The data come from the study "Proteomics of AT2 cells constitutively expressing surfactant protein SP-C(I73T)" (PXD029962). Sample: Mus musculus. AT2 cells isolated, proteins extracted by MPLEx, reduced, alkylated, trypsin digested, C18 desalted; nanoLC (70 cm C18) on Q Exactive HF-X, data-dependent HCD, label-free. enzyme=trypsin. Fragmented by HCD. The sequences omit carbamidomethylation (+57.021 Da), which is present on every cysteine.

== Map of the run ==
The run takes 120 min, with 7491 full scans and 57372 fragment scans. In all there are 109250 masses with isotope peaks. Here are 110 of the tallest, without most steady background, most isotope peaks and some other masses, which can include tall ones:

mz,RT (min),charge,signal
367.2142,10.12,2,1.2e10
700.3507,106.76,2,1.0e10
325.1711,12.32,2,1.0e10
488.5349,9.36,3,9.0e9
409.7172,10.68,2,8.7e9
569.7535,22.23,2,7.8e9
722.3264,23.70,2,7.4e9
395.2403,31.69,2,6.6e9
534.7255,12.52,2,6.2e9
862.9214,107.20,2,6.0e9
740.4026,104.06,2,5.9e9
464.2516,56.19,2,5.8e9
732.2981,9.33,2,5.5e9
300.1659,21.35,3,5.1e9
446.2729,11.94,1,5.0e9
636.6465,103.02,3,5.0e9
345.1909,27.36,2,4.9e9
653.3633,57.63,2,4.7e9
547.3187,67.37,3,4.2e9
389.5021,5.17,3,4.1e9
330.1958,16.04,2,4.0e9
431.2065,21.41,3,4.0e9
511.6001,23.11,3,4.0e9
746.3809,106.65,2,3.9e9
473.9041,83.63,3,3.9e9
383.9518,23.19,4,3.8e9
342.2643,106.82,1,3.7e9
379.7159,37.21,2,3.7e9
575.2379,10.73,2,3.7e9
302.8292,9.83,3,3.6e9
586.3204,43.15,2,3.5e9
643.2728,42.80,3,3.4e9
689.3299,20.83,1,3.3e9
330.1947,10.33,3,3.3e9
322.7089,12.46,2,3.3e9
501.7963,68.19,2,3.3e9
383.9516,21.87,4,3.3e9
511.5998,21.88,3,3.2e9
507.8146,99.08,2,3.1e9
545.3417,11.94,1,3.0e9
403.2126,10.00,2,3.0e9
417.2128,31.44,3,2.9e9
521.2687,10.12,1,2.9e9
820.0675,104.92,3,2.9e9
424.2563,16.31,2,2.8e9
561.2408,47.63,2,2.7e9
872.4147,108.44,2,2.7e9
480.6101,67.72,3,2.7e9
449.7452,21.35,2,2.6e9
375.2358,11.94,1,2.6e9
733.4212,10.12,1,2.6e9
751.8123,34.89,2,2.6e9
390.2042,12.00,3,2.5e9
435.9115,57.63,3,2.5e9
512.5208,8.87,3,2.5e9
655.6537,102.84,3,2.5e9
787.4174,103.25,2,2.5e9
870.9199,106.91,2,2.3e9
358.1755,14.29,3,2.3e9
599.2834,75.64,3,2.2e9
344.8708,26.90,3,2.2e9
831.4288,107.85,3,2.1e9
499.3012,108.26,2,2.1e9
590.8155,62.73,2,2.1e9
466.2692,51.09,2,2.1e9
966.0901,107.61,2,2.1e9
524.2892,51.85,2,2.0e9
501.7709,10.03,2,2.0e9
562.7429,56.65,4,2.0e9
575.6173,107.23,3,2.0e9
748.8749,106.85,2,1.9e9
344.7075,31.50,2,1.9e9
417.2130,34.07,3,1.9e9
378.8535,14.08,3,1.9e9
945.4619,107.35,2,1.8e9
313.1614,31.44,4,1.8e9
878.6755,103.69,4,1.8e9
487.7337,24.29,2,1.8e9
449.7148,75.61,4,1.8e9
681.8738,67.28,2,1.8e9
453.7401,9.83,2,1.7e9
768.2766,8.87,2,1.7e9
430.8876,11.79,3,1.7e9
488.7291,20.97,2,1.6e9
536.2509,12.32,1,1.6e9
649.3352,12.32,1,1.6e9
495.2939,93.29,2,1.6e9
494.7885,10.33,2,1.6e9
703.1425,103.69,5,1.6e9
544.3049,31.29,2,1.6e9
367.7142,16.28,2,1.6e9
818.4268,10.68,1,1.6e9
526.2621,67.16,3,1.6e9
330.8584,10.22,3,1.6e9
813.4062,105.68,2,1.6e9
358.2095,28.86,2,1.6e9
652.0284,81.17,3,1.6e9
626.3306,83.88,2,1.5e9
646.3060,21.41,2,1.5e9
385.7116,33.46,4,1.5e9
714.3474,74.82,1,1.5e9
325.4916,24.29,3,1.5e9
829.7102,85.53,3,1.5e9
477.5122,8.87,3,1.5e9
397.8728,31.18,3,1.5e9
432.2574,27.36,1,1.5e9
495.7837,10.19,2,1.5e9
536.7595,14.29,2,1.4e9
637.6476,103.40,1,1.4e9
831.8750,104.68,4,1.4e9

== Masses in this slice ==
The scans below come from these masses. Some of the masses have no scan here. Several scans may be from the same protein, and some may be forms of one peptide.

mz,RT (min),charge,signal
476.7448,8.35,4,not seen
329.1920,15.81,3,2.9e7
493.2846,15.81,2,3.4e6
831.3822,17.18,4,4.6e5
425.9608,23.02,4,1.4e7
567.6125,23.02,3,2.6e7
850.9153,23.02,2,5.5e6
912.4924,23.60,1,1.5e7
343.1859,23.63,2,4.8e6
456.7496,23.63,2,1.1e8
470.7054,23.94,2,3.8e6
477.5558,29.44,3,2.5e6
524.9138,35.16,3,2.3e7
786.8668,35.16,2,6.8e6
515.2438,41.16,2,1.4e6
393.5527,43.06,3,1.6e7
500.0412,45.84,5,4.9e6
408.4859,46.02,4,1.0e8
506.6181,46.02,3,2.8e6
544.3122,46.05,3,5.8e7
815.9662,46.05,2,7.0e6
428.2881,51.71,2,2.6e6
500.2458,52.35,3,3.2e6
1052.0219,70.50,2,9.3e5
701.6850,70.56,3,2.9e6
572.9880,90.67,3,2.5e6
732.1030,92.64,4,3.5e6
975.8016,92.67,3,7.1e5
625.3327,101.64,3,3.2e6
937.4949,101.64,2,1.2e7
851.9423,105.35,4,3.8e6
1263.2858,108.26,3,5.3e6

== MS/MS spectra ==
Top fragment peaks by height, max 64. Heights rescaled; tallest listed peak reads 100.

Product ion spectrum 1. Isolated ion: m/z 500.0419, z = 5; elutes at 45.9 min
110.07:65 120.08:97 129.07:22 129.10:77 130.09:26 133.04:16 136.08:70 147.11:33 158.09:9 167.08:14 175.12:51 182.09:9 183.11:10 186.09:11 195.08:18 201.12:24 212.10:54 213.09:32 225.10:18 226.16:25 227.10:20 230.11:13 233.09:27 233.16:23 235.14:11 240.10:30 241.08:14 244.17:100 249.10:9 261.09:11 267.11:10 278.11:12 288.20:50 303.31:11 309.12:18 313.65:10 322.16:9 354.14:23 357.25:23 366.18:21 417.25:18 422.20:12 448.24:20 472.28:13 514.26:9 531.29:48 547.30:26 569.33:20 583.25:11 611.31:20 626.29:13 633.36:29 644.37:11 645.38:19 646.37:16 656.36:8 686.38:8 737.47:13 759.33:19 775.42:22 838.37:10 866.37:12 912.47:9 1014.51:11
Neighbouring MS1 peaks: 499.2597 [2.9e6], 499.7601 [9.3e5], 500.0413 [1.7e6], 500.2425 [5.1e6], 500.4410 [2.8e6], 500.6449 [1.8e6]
Best candidate: none found

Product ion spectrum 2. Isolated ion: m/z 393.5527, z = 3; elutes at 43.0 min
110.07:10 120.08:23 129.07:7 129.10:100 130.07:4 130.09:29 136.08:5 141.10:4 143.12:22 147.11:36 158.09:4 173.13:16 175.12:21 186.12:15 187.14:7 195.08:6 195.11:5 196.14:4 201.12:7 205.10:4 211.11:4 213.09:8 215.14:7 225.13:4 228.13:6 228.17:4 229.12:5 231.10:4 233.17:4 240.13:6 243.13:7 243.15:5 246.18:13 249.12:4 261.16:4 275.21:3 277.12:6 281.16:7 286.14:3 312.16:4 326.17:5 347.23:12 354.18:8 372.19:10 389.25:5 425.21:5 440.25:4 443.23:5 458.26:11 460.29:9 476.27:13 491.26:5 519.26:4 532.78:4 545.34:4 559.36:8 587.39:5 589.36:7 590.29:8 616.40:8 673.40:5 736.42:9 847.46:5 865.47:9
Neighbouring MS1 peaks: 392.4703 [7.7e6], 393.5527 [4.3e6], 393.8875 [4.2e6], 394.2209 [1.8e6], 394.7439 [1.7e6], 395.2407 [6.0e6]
Best candidate: AGGKEFLETVK
Assignment confidence: 0.99
From: Core histone macro-H2A.2 (Macroh2a2, Q8CCK0)
Assigned peaks: 120.08 = Imm-F, 129.07 = b2, 129.10 = y1-18, 130.09 = y1-17, 147.11 = y1, 158.09 = a3, 228.17 = y2-18, 243.15 = internal GGK, 246.18 = y2, 347.23 = y3, 372.19 = internal GGKE, 425.21 = b5-18, 443.23 = b5, 458.26 = y4-18, 476.27 = y4, 589.36 = y5, 590.29 = b6, 736.42 = y6, 847.46 = y7-18, 865.47 = y7

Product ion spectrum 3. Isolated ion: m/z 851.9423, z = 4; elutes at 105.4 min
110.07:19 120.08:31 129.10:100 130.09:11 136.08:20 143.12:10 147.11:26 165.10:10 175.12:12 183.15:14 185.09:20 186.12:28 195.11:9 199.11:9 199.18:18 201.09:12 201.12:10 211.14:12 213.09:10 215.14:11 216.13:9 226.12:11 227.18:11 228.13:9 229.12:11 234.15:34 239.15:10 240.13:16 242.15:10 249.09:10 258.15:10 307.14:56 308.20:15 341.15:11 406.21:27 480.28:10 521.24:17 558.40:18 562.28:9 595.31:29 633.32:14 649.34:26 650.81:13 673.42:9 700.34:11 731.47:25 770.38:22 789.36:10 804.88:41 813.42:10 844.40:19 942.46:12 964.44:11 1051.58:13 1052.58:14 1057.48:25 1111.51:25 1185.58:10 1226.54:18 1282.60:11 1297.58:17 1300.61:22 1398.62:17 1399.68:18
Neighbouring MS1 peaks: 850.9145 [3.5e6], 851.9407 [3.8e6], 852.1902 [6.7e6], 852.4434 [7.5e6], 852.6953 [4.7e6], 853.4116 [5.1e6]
Best candidate: GKAEAADLRPGDIIVAINGQSAENMLHAEAQSK
Assignment confidence: 0.60
From: PDZ and LIM domain protein 2 (Pdlim2, Q8R1G6), if the peptide is right
Assigned peaks: 110.07 = Imm-H, 120.08 = b3-18(2+), 129.10 = y1-18, 130.09 = y1-17, 147.11 = y1, 185.09 = b4-17(2+), 186.12 = b2, 216.13 = y2-18, 234.15 = y2, 239.15 = b3-18, 240.13 = b3-17, 562.28 = y5, 633.32 = y6, 770.38 = y7, 1398.62 = y13-17

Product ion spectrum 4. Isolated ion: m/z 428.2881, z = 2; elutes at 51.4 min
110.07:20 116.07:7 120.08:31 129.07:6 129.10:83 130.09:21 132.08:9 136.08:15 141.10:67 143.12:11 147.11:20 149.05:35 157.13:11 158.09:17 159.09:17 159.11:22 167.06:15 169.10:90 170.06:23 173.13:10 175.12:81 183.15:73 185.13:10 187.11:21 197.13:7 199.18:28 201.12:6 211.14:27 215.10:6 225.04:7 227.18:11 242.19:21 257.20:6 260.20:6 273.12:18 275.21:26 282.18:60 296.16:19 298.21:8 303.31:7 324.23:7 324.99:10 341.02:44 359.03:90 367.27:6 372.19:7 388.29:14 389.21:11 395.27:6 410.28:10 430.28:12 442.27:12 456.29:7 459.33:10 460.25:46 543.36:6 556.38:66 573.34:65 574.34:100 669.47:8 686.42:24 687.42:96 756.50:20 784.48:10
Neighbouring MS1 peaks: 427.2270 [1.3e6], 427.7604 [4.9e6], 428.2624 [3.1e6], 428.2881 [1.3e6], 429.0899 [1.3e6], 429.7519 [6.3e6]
Best candidate: VSLPALKK
Assignment confidence: 0.99
From: Histone H1.5 (H1-5, P43276)
Assigned peaks: 129.10 = y1-18, 130.09 = y1-17, 147.11 = y1, 159.11 = a2, 169.10 = b2-18, 187.11 = b2, 257.20 = y2-18, 275.21 = y2, 282.18 = b3-18, 388.29 = y3, 395.27 = internal LPAL, 410.28 = internal PALK, 459.33 = y4, 556.38 = y5, 669.47 = y6, 756.50 = y7

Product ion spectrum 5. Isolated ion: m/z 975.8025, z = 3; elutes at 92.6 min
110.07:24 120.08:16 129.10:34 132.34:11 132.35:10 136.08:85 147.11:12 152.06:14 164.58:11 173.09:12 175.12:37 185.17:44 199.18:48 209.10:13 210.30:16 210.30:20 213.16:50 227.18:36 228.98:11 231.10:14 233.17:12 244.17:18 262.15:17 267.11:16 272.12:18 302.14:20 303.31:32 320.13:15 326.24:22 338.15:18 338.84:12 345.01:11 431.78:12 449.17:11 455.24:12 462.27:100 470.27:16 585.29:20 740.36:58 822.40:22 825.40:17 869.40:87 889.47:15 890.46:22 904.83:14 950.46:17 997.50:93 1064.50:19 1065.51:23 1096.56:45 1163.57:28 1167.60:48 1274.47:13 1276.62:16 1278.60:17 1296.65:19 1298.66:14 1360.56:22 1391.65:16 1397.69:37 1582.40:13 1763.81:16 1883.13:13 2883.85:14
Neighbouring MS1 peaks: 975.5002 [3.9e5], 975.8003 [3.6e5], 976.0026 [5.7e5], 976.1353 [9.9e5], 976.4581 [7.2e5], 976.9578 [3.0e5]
Best candidate: LLEAHEEQNVDSYTEAVKEYDSISR
Assignment confidence: 0.99
From: Alpha-soluble NSF attachment protein (Napa, Q9DB05)
Assigned peaks: 110.07 = Imm-H, 136.08 = Imm-Y, 175.12 = y1, 199.18 = a2, 209.10 = internal AH, 227.18 = b2, 231.10 = internal TE, 262.15 = y2, 267.11 = internal HE, 302.14 = internal VDS, 320.13 = internal EAH-18, 338.15 = internal EAH, 462.27 = y4, 740.36 = y6, 822.40 = b7, 869.40 = y7, 950.46 = b8, 997.50 = y8, 1064.50 = b9, 1065.51 = b9 iso1, 1096.56 = y9, 1163.57 = b10, 1167.60 = y10, 1278.60 = b11, 1296.65 = y11, 1397.69 = y12

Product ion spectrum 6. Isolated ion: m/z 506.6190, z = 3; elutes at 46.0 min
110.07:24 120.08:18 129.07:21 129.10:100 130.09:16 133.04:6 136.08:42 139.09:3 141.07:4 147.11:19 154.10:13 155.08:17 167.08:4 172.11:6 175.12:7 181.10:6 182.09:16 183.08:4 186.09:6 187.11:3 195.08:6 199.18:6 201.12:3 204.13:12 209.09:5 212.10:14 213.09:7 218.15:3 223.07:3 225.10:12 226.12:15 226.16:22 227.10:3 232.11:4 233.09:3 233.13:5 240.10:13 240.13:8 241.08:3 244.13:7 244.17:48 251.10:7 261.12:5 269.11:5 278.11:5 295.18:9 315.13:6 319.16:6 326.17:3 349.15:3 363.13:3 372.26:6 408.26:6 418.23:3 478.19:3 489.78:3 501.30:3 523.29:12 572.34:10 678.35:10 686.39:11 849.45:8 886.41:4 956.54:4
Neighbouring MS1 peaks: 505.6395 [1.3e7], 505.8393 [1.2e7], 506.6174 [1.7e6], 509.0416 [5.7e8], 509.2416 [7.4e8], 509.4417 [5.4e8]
Best candidate: QALLDKYNAEKPK
Assignment confidence: 0.99
From: Catalase (Cat, P24270)
Assigned peaks: 129.10 = y1-18, 130.09 = y1-17, 136.08 = Imm-Y, 147.11 = y1, 172.11 = a2, 182.09 = b2-18, 183.08 = b2-17, 226.16 = y2-18, 244.17 = y2, 295.18 = b3-18, 315.13 = internal NAE, 349.15 = internal YNA, 372.26 = y3, 408.26 = b4-18, 478.19 = internal YNAE, 501.30 = y4, 523.29 = b5-18, 572.34 = y5, 686.39 = y6, 849.45 = y7

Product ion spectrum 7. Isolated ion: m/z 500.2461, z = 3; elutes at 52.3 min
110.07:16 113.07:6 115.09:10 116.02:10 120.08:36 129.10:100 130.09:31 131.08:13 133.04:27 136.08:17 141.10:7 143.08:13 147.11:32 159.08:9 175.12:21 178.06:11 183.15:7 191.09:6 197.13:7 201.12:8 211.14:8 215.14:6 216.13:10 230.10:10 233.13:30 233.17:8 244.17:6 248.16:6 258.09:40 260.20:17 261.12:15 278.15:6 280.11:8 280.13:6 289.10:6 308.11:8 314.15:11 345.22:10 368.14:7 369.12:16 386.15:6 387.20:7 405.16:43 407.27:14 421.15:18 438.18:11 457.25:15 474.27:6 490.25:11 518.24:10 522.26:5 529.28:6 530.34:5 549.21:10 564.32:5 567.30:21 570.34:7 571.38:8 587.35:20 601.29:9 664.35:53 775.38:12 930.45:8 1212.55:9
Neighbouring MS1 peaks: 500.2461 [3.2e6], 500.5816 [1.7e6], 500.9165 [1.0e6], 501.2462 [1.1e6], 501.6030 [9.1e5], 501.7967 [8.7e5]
Best candidate: ASKPYCQPCFLK
Assignment confidence: 0.99
From: Transforming growth factor beta-1-induced transcript 1 protein (Tgfb1i1, Q62219)
Assigned peaks: 120.08 = Imm-F, 129.10 = y1-18, 130.09 = y1-17, 131.08 = a2, 133.04 = Imm-C(cam), 136.08 = Imm-Y, 147.11 = y1, 159.08 = b2, 260.20 = y2, 386.15 = internal CQP, 405.16 = internal PCF, 407.27 = y3, 421.15 = internal PYC, 518.24 = internal PCFL, 529.28 = b5-18, 549.21 = internal PYCQ, 567.30 = y4, 664.35 = y5, 775.38 = y6-17, 1212.55 = y9

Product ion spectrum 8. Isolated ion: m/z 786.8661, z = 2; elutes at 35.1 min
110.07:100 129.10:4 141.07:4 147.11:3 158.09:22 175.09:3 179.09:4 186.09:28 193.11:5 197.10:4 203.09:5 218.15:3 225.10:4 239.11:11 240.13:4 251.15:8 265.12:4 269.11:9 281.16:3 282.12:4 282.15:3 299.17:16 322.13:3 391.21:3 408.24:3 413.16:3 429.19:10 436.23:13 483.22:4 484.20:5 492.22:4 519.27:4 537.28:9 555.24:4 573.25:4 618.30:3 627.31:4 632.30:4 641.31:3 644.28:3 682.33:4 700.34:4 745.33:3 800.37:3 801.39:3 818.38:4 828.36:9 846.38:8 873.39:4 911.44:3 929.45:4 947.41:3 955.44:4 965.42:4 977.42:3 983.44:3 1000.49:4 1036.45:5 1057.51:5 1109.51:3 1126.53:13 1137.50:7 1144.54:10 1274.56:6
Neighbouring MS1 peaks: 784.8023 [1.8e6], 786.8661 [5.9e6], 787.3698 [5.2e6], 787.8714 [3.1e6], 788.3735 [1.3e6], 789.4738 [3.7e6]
Best candidate: NAIHTYTQAGSHMAA
Assignment confidence: 0.99
From: Catalase (Cat, P24270)
Assigned peaks: 110.07 = Imm-H, 158.09 = a2, 175.09 = internal MA-28, 186.09 = b2, 197.10 = internal SH-28, 203.09 = internal MA, 225.10 = internal SH, 239.11 = internal HT, 251.15 = internal IH, 265.12 = internal TY, 269.11 = internal HM, 281.16 = b3-18, 282.12 = internal GSH, 282.15 = b3-17, 299.17 = b3, 408.24 = a4, 413.16 = internal GSHM, 429.19 = y4, 436.23 = b4, 519.27 = b5-18, 537.28 = b5, 555.24 = y6-18, 573.25 = y6, 632.30 = b12-18(2+), 641.31 = b12(2+), 644.28 = y7, 682.33 = b6-18, 700.34 = b6, 801.39 = b7, 873.39 = y9, 911.44 = b8-18, 929.45 = b8, 1000.49 = b9, 1036.45 = y10, 1057.51 = b10, 1126.53 = b11-18, 1137.50 = y11, 1144.54 = b11, 1274.56 = y12

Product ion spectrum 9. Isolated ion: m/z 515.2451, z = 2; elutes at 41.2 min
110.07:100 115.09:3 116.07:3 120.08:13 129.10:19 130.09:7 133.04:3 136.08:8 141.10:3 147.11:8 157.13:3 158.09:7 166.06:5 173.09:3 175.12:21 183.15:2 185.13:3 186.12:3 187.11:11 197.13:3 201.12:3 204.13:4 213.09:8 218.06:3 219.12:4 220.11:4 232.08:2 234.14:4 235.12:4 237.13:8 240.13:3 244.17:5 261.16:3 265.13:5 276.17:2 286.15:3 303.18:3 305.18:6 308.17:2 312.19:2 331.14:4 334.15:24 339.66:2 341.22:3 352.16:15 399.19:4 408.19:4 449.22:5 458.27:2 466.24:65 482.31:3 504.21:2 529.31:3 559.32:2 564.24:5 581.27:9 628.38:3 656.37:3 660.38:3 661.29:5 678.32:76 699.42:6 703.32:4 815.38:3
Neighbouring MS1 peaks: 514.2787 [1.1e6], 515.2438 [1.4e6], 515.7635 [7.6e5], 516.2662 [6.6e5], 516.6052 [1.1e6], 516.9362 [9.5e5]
Best candidate: DVHPDYGAR
Assignment confidence: 0.99
From: Catalase (Cat, P24270)
Assigned peaks: 110.07 = Imm-H, 136.08 = Imm-Y, 158.09 = y1-17, 175.12 = y1, 187.11 = a2, 213.09 = internal PD, 235.12 = internal HP, 237.13 = internal VH, 286.15 = y3-17, 303.18 = y3, 334.15 = b3-18, 339.66 = y6(2+), 352.16 = b3, 399.19 = y7-18(2+), 408.19 = y7(2+), 449.22 = b4, 466.24 = y4, 504.21 = internal PDYGA, 564.24 = b5, 581.27 = y5, 661.29 = y6-17, 678.32 = y6, 815.38 = y7

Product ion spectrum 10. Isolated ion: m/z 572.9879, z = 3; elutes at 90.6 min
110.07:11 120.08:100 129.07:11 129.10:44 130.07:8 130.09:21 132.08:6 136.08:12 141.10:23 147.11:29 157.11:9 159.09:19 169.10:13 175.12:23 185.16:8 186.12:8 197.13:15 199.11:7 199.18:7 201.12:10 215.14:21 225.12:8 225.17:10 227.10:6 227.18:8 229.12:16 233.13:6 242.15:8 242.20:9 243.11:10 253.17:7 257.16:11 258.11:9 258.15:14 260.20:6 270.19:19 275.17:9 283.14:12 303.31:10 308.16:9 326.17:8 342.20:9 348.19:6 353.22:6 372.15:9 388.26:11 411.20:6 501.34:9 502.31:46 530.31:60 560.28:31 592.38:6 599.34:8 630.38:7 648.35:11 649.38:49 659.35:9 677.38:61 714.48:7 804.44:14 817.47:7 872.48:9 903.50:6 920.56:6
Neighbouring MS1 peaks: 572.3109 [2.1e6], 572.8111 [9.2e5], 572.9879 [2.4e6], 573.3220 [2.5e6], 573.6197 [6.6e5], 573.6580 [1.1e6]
Best candidate: RIPYFPANQEILQK
Assignment confidence: 0.99
From: Adenylosuccinate synthetase isozyme 1 (Adss1, P28650)
Assigned peaks: 120.08 = Imm-F, 129.10 = y1-18, 130.09 = y1-17, 136.08 = Imm-Y, 141.10 = internal PA-28, 147.11 = y1, 169.10 = internal PA, 175.12 = b3-18(2+), 199.18 = internal IL-28, 227.18 = internal IL, 242.15 = internal LQ, 242.20 = a2, 243.11 = internal NQ, 253.17 = b2-17, 257.16 = y2-18, 258.11 = internal QE, 258.15 = y2-17, 270.19 = b2, 275.17 = y2, 283.14 = internal PAN, 372.15 = internal NQE, 388.26 = y3, 411.20 = internal PANQ, 501.34 = y4, 502.31 = a4, 530.31 = b4, 630.38 = y5, 649.38 = a5, 677.38 = b5, 872.48 = y7

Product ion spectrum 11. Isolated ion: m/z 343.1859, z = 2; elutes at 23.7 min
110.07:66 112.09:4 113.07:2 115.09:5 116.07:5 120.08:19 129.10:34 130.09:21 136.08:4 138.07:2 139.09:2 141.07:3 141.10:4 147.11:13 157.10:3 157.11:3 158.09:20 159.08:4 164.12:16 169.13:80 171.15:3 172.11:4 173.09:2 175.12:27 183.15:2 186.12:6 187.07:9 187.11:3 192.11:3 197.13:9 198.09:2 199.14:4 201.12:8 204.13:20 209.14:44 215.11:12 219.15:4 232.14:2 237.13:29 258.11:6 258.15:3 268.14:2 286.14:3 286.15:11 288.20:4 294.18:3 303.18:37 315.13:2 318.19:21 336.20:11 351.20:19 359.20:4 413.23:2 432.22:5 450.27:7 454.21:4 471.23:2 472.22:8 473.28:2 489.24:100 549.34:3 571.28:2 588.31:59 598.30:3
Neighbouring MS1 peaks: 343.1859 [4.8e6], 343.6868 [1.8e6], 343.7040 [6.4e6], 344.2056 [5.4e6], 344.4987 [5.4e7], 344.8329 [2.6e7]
Best candidate: PVGEAGR
Assignment confidence: 0.99
From: Catalase (Cat, P24270)
Assigned peaks: 112.09 = Imm-R-17, 129.10 = internal VG-28, 157.10 = internal VG, 157.11 = y1-18, 158.09 = y1-17, 159.08 = internal GE-28, 169.13 = a2, 175.12 = y1, 187.07 = internal GE, 197.13 = b2, 215.11 = y2-17, 232.14 = y2, 258.11 = internal GEA, 286.14 = internal VGE, 286.15 = y3-17, 303.18 = y3, 315.13 = internal GEAG, 432.22 = y4, 471.23 = y5-18, 472.22 = y5-17, 489.24 = y5, 571.28 = y6-17, 588.31 = y6

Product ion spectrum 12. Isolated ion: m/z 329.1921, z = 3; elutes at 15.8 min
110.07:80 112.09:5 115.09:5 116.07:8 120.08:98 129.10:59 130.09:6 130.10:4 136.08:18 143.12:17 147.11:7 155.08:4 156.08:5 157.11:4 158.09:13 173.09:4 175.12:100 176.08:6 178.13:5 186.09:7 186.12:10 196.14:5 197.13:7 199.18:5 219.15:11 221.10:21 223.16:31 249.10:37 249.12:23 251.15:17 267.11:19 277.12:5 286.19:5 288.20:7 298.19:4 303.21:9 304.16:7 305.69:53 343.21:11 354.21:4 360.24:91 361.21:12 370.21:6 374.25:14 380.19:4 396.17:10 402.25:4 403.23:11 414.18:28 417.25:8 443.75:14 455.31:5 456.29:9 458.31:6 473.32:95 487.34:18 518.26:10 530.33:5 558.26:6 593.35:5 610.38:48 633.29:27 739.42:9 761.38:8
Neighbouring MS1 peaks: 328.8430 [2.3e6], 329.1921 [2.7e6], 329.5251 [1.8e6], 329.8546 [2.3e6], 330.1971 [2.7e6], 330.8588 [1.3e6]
Best candidate: VFEHIGKR
Assignment confidence: 0.99
From: Catalase (Cat, P24270)
Assigned peaks: 110.07 = Imm-H, 112.09 = Imm-R-17, 120.08 = Imm-F, 157.11 = y1-18, 158.09 = y1-17, 175.12 = y1, 186.12 = internal GK, 219.15 = a2, 223.16 = internal HI-28, 249.10 = internal EH-18, 249.12 = internal FE-28, 251.15 = internal HI, 267.11 = internal EH, 277.12 = internal FE, 286.19 = y2-17, 303.21 = y2, 305.69 = y5(2+), 343.21 = y3-17, 360.24 = y3, 361.21 = y6-18(2+), 370.21 = y6(2+), 380.19 = internal EHI, 396.17 = internal FEH-18, 414.18 = internal FEH, 443.75 = y7(2+), 455.31 = y4-18, 456.29 = y4-17, 473.32 = y4, 593.35 = y5-17, 610.38 = y5, 739.42 = y6

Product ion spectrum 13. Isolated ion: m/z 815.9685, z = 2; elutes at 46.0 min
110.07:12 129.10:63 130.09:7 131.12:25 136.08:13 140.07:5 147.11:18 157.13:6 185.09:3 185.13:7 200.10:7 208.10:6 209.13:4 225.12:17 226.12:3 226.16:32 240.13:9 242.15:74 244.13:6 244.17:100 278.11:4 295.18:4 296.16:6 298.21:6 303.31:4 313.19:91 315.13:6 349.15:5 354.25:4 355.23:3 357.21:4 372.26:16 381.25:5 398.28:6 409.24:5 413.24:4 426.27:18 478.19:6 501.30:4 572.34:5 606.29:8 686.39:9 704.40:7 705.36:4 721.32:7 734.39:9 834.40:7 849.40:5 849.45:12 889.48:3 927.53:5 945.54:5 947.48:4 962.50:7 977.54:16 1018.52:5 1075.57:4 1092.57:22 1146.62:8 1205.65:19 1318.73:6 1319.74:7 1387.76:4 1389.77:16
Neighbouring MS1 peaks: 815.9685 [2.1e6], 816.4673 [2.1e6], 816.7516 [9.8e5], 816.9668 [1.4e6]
Relative to scan 6, the neutral mass is about 113.09 Da heavier. The two peak together, so the shorter may have broken off the longer in the ion source. Shared peaks include that scan's y1, y2, y3, y4, y5, y6 and y7.
Best candidate: IQALLDKYNAEKPK
Assignment confidence: 0.99
From: Catalase (Cat, P24270)
Assigned peaks: 129.10 = y1-18, 130.09 = y1-17, 136.08 = Imm-Y, 147.11 = y1, 157.13 = internal AL-28, 185.13 = internal AL, 200.10 = internal QA, 225.12 = b2-17, 226.16 = y2-18, 242.15 = b2, 244.13 = internal DK, 244.17 = y2, 278.11 = internal YN, 295.18 = b3-18, 296.16 = b3-17, 298.21 = internal ALL, 313.19 = b3, 315.13 = internal NAE, 349.15 = internal YNA, 354.25 = y3-18, 355.23 = y3-17, 357.21 = internal LDK, 372.26 = y3, 398.28 = a4, 409.24 = b4-17, 413.24 = internal ALLD, 426.27 = b4, 478.19 = internal YNAE, 501.30 = y4, 572.34 = y5, 686.39 = y6, 849.45 = y7, 927.53 = b8-18, 945.54 = b8, 977.54 = y8, 1092.57 = y9, 1205.65 = y10, 1318.73 = y11, 1319.74 = y11 iso1, 1387.76 = b12, 1389.77 = y12

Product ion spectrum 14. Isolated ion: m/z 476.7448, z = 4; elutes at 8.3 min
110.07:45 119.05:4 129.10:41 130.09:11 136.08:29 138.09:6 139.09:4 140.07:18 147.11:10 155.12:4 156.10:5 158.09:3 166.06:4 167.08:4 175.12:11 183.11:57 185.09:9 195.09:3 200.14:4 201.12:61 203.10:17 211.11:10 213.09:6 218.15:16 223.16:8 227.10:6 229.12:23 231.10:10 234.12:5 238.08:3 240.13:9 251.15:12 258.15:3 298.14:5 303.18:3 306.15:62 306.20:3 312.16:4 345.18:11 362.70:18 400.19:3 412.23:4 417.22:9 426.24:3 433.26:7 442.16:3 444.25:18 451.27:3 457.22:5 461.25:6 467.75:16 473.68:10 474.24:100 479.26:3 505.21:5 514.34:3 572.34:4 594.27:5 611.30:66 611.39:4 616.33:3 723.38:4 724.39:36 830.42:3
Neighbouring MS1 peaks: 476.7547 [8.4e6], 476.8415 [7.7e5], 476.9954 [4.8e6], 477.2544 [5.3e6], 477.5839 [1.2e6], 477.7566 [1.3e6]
Best candidate: EVTEEEKTKEEKPEAK
Assignment confidence: 0.90
From: Histone deacetylase 1 (Hdac1, O09106)
Assigned peaks: 129.10 = y1-18, 130.09 = y1-17, 147.11 = y1, 200.14 = y2-18, 201.12 = a2, 211.11 = b2-18, 218.15 = y2, 229.12 = b2, 312.16 = b3-18, 426.24 = y4-18, 444.25 = y4, 572.34 = y5, 723.38 = y12(2+), 830.42 = y7

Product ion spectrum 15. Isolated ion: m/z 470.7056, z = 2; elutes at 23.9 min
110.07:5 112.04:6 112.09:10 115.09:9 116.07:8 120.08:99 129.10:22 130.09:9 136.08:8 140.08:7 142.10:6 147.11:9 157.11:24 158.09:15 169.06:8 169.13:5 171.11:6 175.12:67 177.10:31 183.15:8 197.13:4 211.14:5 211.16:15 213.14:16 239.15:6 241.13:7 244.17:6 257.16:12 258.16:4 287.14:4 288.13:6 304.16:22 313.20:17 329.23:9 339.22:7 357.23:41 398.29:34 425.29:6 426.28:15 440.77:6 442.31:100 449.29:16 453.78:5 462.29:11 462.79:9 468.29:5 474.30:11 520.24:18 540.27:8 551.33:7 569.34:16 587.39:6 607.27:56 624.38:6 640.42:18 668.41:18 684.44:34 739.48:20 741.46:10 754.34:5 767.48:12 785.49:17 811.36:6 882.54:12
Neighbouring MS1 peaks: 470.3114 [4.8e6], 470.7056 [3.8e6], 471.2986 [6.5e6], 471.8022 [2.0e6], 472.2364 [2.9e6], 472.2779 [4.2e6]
Best candidate: (ac)-SGFSSEER
Assignment confidence: 0.99
From: Inorganic pyrophosphatase (Ppa1, Q9D819)
Assigned peaks: 112.09 = Imm-R-17, 120.08 = Imm-F, 157.11 = y1-18, 158.09 = y1-17, 169.06 = b2-18, 175.12 = y1, 287.14 = y2-17, 304.16 = y2, 520.24 = y4, 607.27 = y5, 754.34 = y6, 811.36 = y7
Likely co-fragmented peptide: RTPITVVR, 2+, precursor 471.30. Ions: 258.16 = b2, 468.29 = b4, 474.30 = y4, 569.34 = b5, 587.39 = y5, 668.41 = b6, 684.44 = y6, 767.48 = b7, 785.49 = y7

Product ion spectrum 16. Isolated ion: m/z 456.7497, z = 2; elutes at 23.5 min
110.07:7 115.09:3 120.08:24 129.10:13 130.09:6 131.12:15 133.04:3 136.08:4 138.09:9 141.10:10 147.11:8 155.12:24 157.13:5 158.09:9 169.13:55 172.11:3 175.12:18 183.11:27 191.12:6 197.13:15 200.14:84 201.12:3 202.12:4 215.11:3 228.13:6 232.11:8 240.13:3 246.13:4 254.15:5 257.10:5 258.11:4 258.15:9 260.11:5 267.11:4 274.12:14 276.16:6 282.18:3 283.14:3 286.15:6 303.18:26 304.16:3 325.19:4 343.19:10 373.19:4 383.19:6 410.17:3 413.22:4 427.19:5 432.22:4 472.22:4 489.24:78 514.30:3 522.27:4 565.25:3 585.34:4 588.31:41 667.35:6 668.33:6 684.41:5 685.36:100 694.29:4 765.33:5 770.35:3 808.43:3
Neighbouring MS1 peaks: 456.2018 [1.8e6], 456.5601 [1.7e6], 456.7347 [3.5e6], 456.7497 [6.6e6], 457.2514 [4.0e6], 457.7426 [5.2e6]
Against scan 11, this peptide measures about 227.13 Da heavier. The two peak together, so the shorter may have broken off the longer in the ion source. Recurring here: that scan's y1, y3, y4, y5 and y6.
Best candidate: NLPVGEAGR
Assignment confidence: 0.99
From: Catalase (Cat, P24270)
Assigned peaks: 158.09 = y1-17, 169.13 = internal PV-28, 175.12 = y1, 197.13 = internal PV, 200.14 = a2, 215.11 = y2-17, 228.13 = b2, 254.15 = internal PVG, 258.11 = internal GEA, 286.15 = y3-17, 303.18 = y3, 325.19 = b3, 343.19 = y7(2+), 383.19 = internal PVGE, 432.22 = y4, 472.22 = y5-17, 489.24 = y5, 588.31 = y6, 667.35 = y7-18, 668.33 = y7-17, 685.36 = y7

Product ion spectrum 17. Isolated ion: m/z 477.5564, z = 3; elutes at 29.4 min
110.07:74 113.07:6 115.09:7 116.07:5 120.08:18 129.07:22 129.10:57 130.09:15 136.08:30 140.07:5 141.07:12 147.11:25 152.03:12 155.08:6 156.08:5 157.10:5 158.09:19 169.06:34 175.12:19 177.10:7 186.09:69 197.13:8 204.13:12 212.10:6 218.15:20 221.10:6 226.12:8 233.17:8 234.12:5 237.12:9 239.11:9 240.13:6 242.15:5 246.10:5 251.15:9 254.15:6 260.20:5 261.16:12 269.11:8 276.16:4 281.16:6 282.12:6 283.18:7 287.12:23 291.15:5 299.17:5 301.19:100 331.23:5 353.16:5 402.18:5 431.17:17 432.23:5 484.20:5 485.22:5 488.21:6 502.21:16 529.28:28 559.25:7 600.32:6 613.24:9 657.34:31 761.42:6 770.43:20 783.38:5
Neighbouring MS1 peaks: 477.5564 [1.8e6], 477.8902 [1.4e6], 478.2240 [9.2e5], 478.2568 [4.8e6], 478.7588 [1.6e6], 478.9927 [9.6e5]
Compared with scan 8, the neutral mass is about 142.07 Da lighter. Recurring here: scan 8's b2 and b3. Shifted by that mass: scan 8's y4 to 287.12 (y2 here), y6 to 431.17 (y4 here), y7 to 502.21 (y5 here).
Best candidate: NAIHTYTQAGSHM
Assignment confidence: 0.85
From: Catalase (Cat, P24270)
Assigned peaks: 110.07 = Imm-H, 136.08 = Imm-Y, 158.09 = a2, 169.06 = b2-17, 186.09 = b2, 269.11 = y2-18, 281.16 = b3-18, 282.12 = internal GSH, 287.12 = y2, 299.17 = b3, 353.16 = internal AGSH, 402.18 = internal HTY, 431.17 = y4, 484.20 = y5-18, 502.21 = y5, 613.24 = y6-17, 783.38 = b7-18

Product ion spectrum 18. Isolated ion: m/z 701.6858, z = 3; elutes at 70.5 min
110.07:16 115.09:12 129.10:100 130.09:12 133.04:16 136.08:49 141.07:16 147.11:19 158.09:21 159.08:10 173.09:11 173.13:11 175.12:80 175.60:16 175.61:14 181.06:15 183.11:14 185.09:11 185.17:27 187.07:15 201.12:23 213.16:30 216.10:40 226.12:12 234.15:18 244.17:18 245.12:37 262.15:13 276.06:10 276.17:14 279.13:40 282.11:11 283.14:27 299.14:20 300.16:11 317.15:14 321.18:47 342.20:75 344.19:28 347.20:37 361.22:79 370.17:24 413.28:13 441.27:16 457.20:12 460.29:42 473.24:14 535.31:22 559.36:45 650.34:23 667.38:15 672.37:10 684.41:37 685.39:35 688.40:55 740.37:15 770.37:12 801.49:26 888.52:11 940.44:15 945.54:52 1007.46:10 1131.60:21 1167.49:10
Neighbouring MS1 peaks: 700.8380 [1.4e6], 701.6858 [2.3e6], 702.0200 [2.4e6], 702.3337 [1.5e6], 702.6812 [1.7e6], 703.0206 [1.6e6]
Best candidate: SQTASPGQTNGEGSLEVLATR
Assignment confidence: 0.99
From: PDZ and LIM domain protein 2 (Pdlim2, Q8R1G6)
Assigned peaks: 158.09 = y1-17, 175.12 = y1, 216.10 = b2, 276.17 = y2, 283.14 = internal PGQ, 299.14 = b3-18, 317.15 = b3, 342.20 = internal LEV, 347.20 = y3, 370.17 = b4-18, 457.20 = b5-18, 460.29 = y4, 559.36 = y5, 688.40 = y6, 801.49 = y7, 888.52 = y8, 945.54 = y9, 1131.60 = y11

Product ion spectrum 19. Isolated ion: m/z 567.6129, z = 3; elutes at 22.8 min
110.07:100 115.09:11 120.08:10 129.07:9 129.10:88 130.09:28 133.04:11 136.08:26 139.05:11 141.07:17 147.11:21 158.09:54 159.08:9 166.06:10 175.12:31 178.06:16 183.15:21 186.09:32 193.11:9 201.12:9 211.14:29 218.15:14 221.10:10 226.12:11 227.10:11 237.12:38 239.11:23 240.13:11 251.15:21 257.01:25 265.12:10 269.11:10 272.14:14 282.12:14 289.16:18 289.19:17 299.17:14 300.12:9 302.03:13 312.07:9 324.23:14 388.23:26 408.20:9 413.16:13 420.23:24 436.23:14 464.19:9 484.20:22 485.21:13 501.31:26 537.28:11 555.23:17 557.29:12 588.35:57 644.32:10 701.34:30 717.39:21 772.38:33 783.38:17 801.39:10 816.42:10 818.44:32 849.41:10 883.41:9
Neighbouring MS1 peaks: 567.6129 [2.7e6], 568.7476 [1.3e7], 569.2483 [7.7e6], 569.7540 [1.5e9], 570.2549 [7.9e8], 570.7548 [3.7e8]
Relative to scan 8, the neutral mass is about 128.10 Da heavier. The peaks in common include scan 8's b2, b3, b4, b5 and b7. Shifted by that mass: scan 8's y4 to 557.29 (y5 here), y6 to 701.34 (y7 here), y7 to 772.38 (y8 here).
Best candidate: NAIHTYTQAGSHMAAK
Assignment confidence: 0.99
From: Catalase (Cat, P24270)
Assigned peaks: 110.07 = Imm-H, 129.10 = y1-18, 130.09 = y1-17, 136.08 = Imm-Y, 147.11 = y1, 158.09 = a2, 186.09 = b2, 201.12 = y2-17, 218.15 = y2, 282.12 = internal GSH, 289.19 = y3, 299.17 = b3, 413.16 = internal GSHM, 420.23 = y4, 436.23 = b4, 537.28 = b5, 557.29 = y5, 644.32 = y6, 701.34 = y7, 772.38 = y8, 783.38 = b7-18, 801.39 = b7, 883.41 = y9-17

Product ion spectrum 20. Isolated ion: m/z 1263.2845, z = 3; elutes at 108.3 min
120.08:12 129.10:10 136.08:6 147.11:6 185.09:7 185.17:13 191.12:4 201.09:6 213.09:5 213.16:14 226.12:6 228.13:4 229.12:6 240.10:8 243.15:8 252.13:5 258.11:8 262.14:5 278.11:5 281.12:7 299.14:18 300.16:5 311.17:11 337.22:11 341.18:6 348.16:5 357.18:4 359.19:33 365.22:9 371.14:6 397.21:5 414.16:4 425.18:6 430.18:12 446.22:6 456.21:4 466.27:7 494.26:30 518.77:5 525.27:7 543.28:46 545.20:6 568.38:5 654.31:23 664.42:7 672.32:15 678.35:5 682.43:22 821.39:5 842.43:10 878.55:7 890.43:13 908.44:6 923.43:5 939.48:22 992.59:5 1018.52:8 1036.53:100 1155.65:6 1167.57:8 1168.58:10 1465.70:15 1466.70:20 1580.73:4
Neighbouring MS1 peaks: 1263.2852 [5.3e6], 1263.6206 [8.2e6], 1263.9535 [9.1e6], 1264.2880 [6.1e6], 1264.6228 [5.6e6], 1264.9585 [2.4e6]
Best candidate: LVLNKNPVNYFAEVEQMAFDPSNMPPGIEPSPDK
Assignment confidence: 0.99
From: Catalase (Cat, P24270)
Assigned peaks: 120.08 = Imm-F, 129.10 = y1-18, 136.08 = Imm-Y, 147.11 = y1, 185.09 = internal PS, 185.17 = a2, 201.09 = internal AE, 213.09 = internal DP, 213.16 = b2, 228.13 = internal LN, 229.12 = internal EV, 240.10 = internal EQ-18, 243.15 = internal NK, 252.13 = internal PPG, 258.11 = internal EQ, 262.14 = y2, 278.11 = internal NY, 281.12 = internal PSN-18, 299.14 = internal PSN, 300.16 = internal AEV, 311.17 = internal NPV, 341.18 = y3-18, 348.16 = internal FAE, 357.18 = internal VEQ, 359.19 = y3, 365.22 = internal PPGI, 397.21 = internal PGIE, 414.16 = internal DPSN, 425.18 = internal NYF, 430.18 = internal PSNM, 446.22 = y4, 494.26 = internal PPGIE, 518.77 = y10(2+), 525.27 = y5-18, 543.28 = y5, 568.38 = b5, 654.31 = y6-18, 664.42 = b6-18, 672.32 = y6, 682.43 = b6, 842.43 = y8, 878.55 = b8, 939.48 = y9, 992.59 = b9, 1018.52 = y10-18, 1036.53 = y10, 1155.65 = b10, 1167.57 = y11, 1168.58 = y11 iso1, 1465.70 = y14, 1466.70 = y14 iso1, 1580.73 = y15

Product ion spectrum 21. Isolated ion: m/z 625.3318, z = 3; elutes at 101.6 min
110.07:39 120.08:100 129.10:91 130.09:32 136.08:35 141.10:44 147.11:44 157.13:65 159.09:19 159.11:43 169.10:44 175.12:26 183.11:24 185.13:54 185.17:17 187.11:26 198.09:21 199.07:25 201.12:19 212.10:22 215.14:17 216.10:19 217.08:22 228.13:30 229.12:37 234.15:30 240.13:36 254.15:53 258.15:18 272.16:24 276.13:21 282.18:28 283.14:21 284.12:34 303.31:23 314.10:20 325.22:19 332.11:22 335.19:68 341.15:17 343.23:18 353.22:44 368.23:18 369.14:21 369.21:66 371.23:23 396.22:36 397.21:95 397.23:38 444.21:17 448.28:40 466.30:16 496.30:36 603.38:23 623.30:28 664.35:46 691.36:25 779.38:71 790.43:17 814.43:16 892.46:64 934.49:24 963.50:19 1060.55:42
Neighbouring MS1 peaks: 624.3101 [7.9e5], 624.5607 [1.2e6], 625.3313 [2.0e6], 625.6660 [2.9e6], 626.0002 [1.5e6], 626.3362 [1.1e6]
Best candidate: LASVLNTDPALDSELTSK
Assignment confidence: 0.99
From: Dipeptidyl peptidase 3 (Dpp3, Q99KK7)
Assigned peaks: 129.10 = y1-18, 130.09 = y1-17, 147.11 = y1, 157.13 = a2, 185.13 = b2, 234.15 = y2, 240.13 = internal ASV-18, 254.15 = b3-18, 258.15 = internal ASV, 272.16 = b3, 282.18 = internal PAL, 284.12 = internal DPA, 314.10 = internal DSE-18, 332.11 = internal DSE, 335.19 = y3, 343.23 = a4, 353.22 = b4-18, 371.23 = b4, 397.21 = internal DPAL, 444.21 = internal LNTD, 448.28 = y4, 466.30 = b5-18, 664.35 = y6, 779.38 = y7, 814.43 = b8, 892.46 = y8, 963.50 = y9, 1060.55 = y10

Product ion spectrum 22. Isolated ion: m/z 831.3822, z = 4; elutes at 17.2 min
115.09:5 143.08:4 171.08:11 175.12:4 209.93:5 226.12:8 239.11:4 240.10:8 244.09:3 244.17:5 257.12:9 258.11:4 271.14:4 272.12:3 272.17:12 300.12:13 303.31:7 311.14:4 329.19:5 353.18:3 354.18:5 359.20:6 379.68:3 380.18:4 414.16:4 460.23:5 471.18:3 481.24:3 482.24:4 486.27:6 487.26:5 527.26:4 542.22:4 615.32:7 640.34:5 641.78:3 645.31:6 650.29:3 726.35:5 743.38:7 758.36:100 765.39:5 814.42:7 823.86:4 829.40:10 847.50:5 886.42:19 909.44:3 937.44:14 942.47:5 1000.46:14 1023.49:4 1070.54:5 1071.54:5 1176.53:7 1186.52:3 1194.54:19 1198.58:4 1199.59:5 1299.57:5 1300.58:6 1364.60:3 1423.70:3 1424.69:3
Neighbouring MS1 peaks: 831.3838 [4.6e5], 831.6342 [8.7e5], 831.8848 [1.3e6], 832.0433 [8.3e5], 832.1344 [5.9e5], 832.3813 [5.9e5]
Best candidate: AAQQQLQQDSGGGGGGGGGAGCPQQQQAQQQSPR
Assignment confidence: 0.90
From: Homeobox protein Nkx-2.1 (Nkx2-1, P50220)
Assigned peaks: 115.09 = a2, 143.08 = b2, 175.12 = y1, 271.14 = b3, 272.17 = y2, 354.18 = internal PQQ, 359.20 = y3, 482.24 = internal PQQQ, 487.26 = y4, 527.26 = b5, 615.32 = y5, 640.34 = b6, 726.35 = y6-17, 743.38 = y6, 814.42 = y7, 942.47 = y8, 1070.54 = y9, 1071.54 = y9 iso1, 1198.58 = y10, 1199.59 = y10 iso1, 1423.70 = y12, 1424.69 = y12 iso1

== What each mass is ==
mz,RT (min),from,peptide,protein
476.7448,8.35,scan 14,EVTEEEKTKEEKPEAK,Hdac1
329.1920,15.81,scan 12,VFEHIGKR,Cat
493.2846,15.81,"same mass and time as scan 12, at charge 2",VFEHIGKR,Cat
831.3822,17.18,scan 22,AAQQQLQQDSGGGGGGGGGAGCPQQQQAQQQSPR,Nkx2-1
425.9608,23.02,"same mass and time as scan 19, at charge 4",NAIHTYTQAGSHMAAK,Cat
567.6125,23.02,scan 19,NAIHTYTQAGSHMAAK,Cat
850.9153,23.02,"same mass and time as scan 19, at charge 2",NAIHTYTQAGSHMAAK,Cat
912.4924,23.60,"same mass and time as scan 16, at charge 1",NLPVGEAGR,Cat
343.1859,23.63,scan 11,PVGEAGR,Cat
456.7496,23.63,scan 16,NLPVGEAGR,Cat
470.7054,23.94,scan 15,(ac)-SGFSSEER,Ppa1
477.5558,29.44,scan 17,NAIHTYTQAGSHM,Cat
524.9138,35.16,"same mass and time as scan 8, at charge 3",NAIHTYTQAGSHMAA,Cat
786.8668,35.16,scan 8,NAIHTYTQAGSHMAA,Cat
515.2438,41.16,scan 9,DVHPDYGAR,Cat
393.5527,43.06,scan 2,AGGKEFLETVK,Macroh2a2
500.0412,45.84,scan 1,unassigned,-
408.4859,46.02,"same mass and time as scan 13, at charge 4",IQALLDKYNAEKPK,Cat
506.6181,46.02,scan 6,QALLDKYNAEKPK,Cat
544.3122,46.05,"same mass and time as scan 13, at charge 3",IQALLDKYNAEKPK,Cat
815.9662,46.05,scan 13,IQALLDKYNAEKPK,Cat
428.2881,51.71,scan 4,VSLPALKK,H1-5
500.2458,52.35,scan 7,ASKPYCQPCFLK,Tgfb1i1
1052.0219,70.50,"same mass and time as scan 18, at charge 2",SQTASPGQTNGEGSLEVLATR,Pdlim2
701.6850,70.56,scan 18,SQTASPGQTNGEGSLEVLATR,Pdlim2
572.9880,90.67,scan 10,RIPYFPANQEILQK,Adss1
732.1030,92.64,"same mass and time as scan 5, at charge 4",LLEAHEEQNVDSYTEAVKEYDSISR,Napa
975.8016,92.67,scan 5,LLEAHEEQNVDSYTEAVKEYDSISR,Napa
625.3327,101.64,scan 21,LASVLNTDPALDSELTSK,Dpp3
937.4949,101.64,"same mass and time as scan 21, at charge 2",LASVLNTDPALDSELTSK,Dpp3
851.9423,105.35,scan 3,GKAEAADLRPGDIIVAINGQSAENMLHAEAQSK (uncertain),"Pdlim2, if the peptide is right"
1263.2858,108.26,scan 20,LVLNKNPVNYFAEVEQMAFDPSNMPPGIEPSPDK,Cat

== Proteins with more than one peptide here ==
- Scans 6, 8, 9, 11, 12, 13, 16, 17, 19 and 20: 10 peptides of Catalase (Cat, P24270). These scans cover residues 99-106, 244-252, 316-349 and 484-522 of its 527 residues.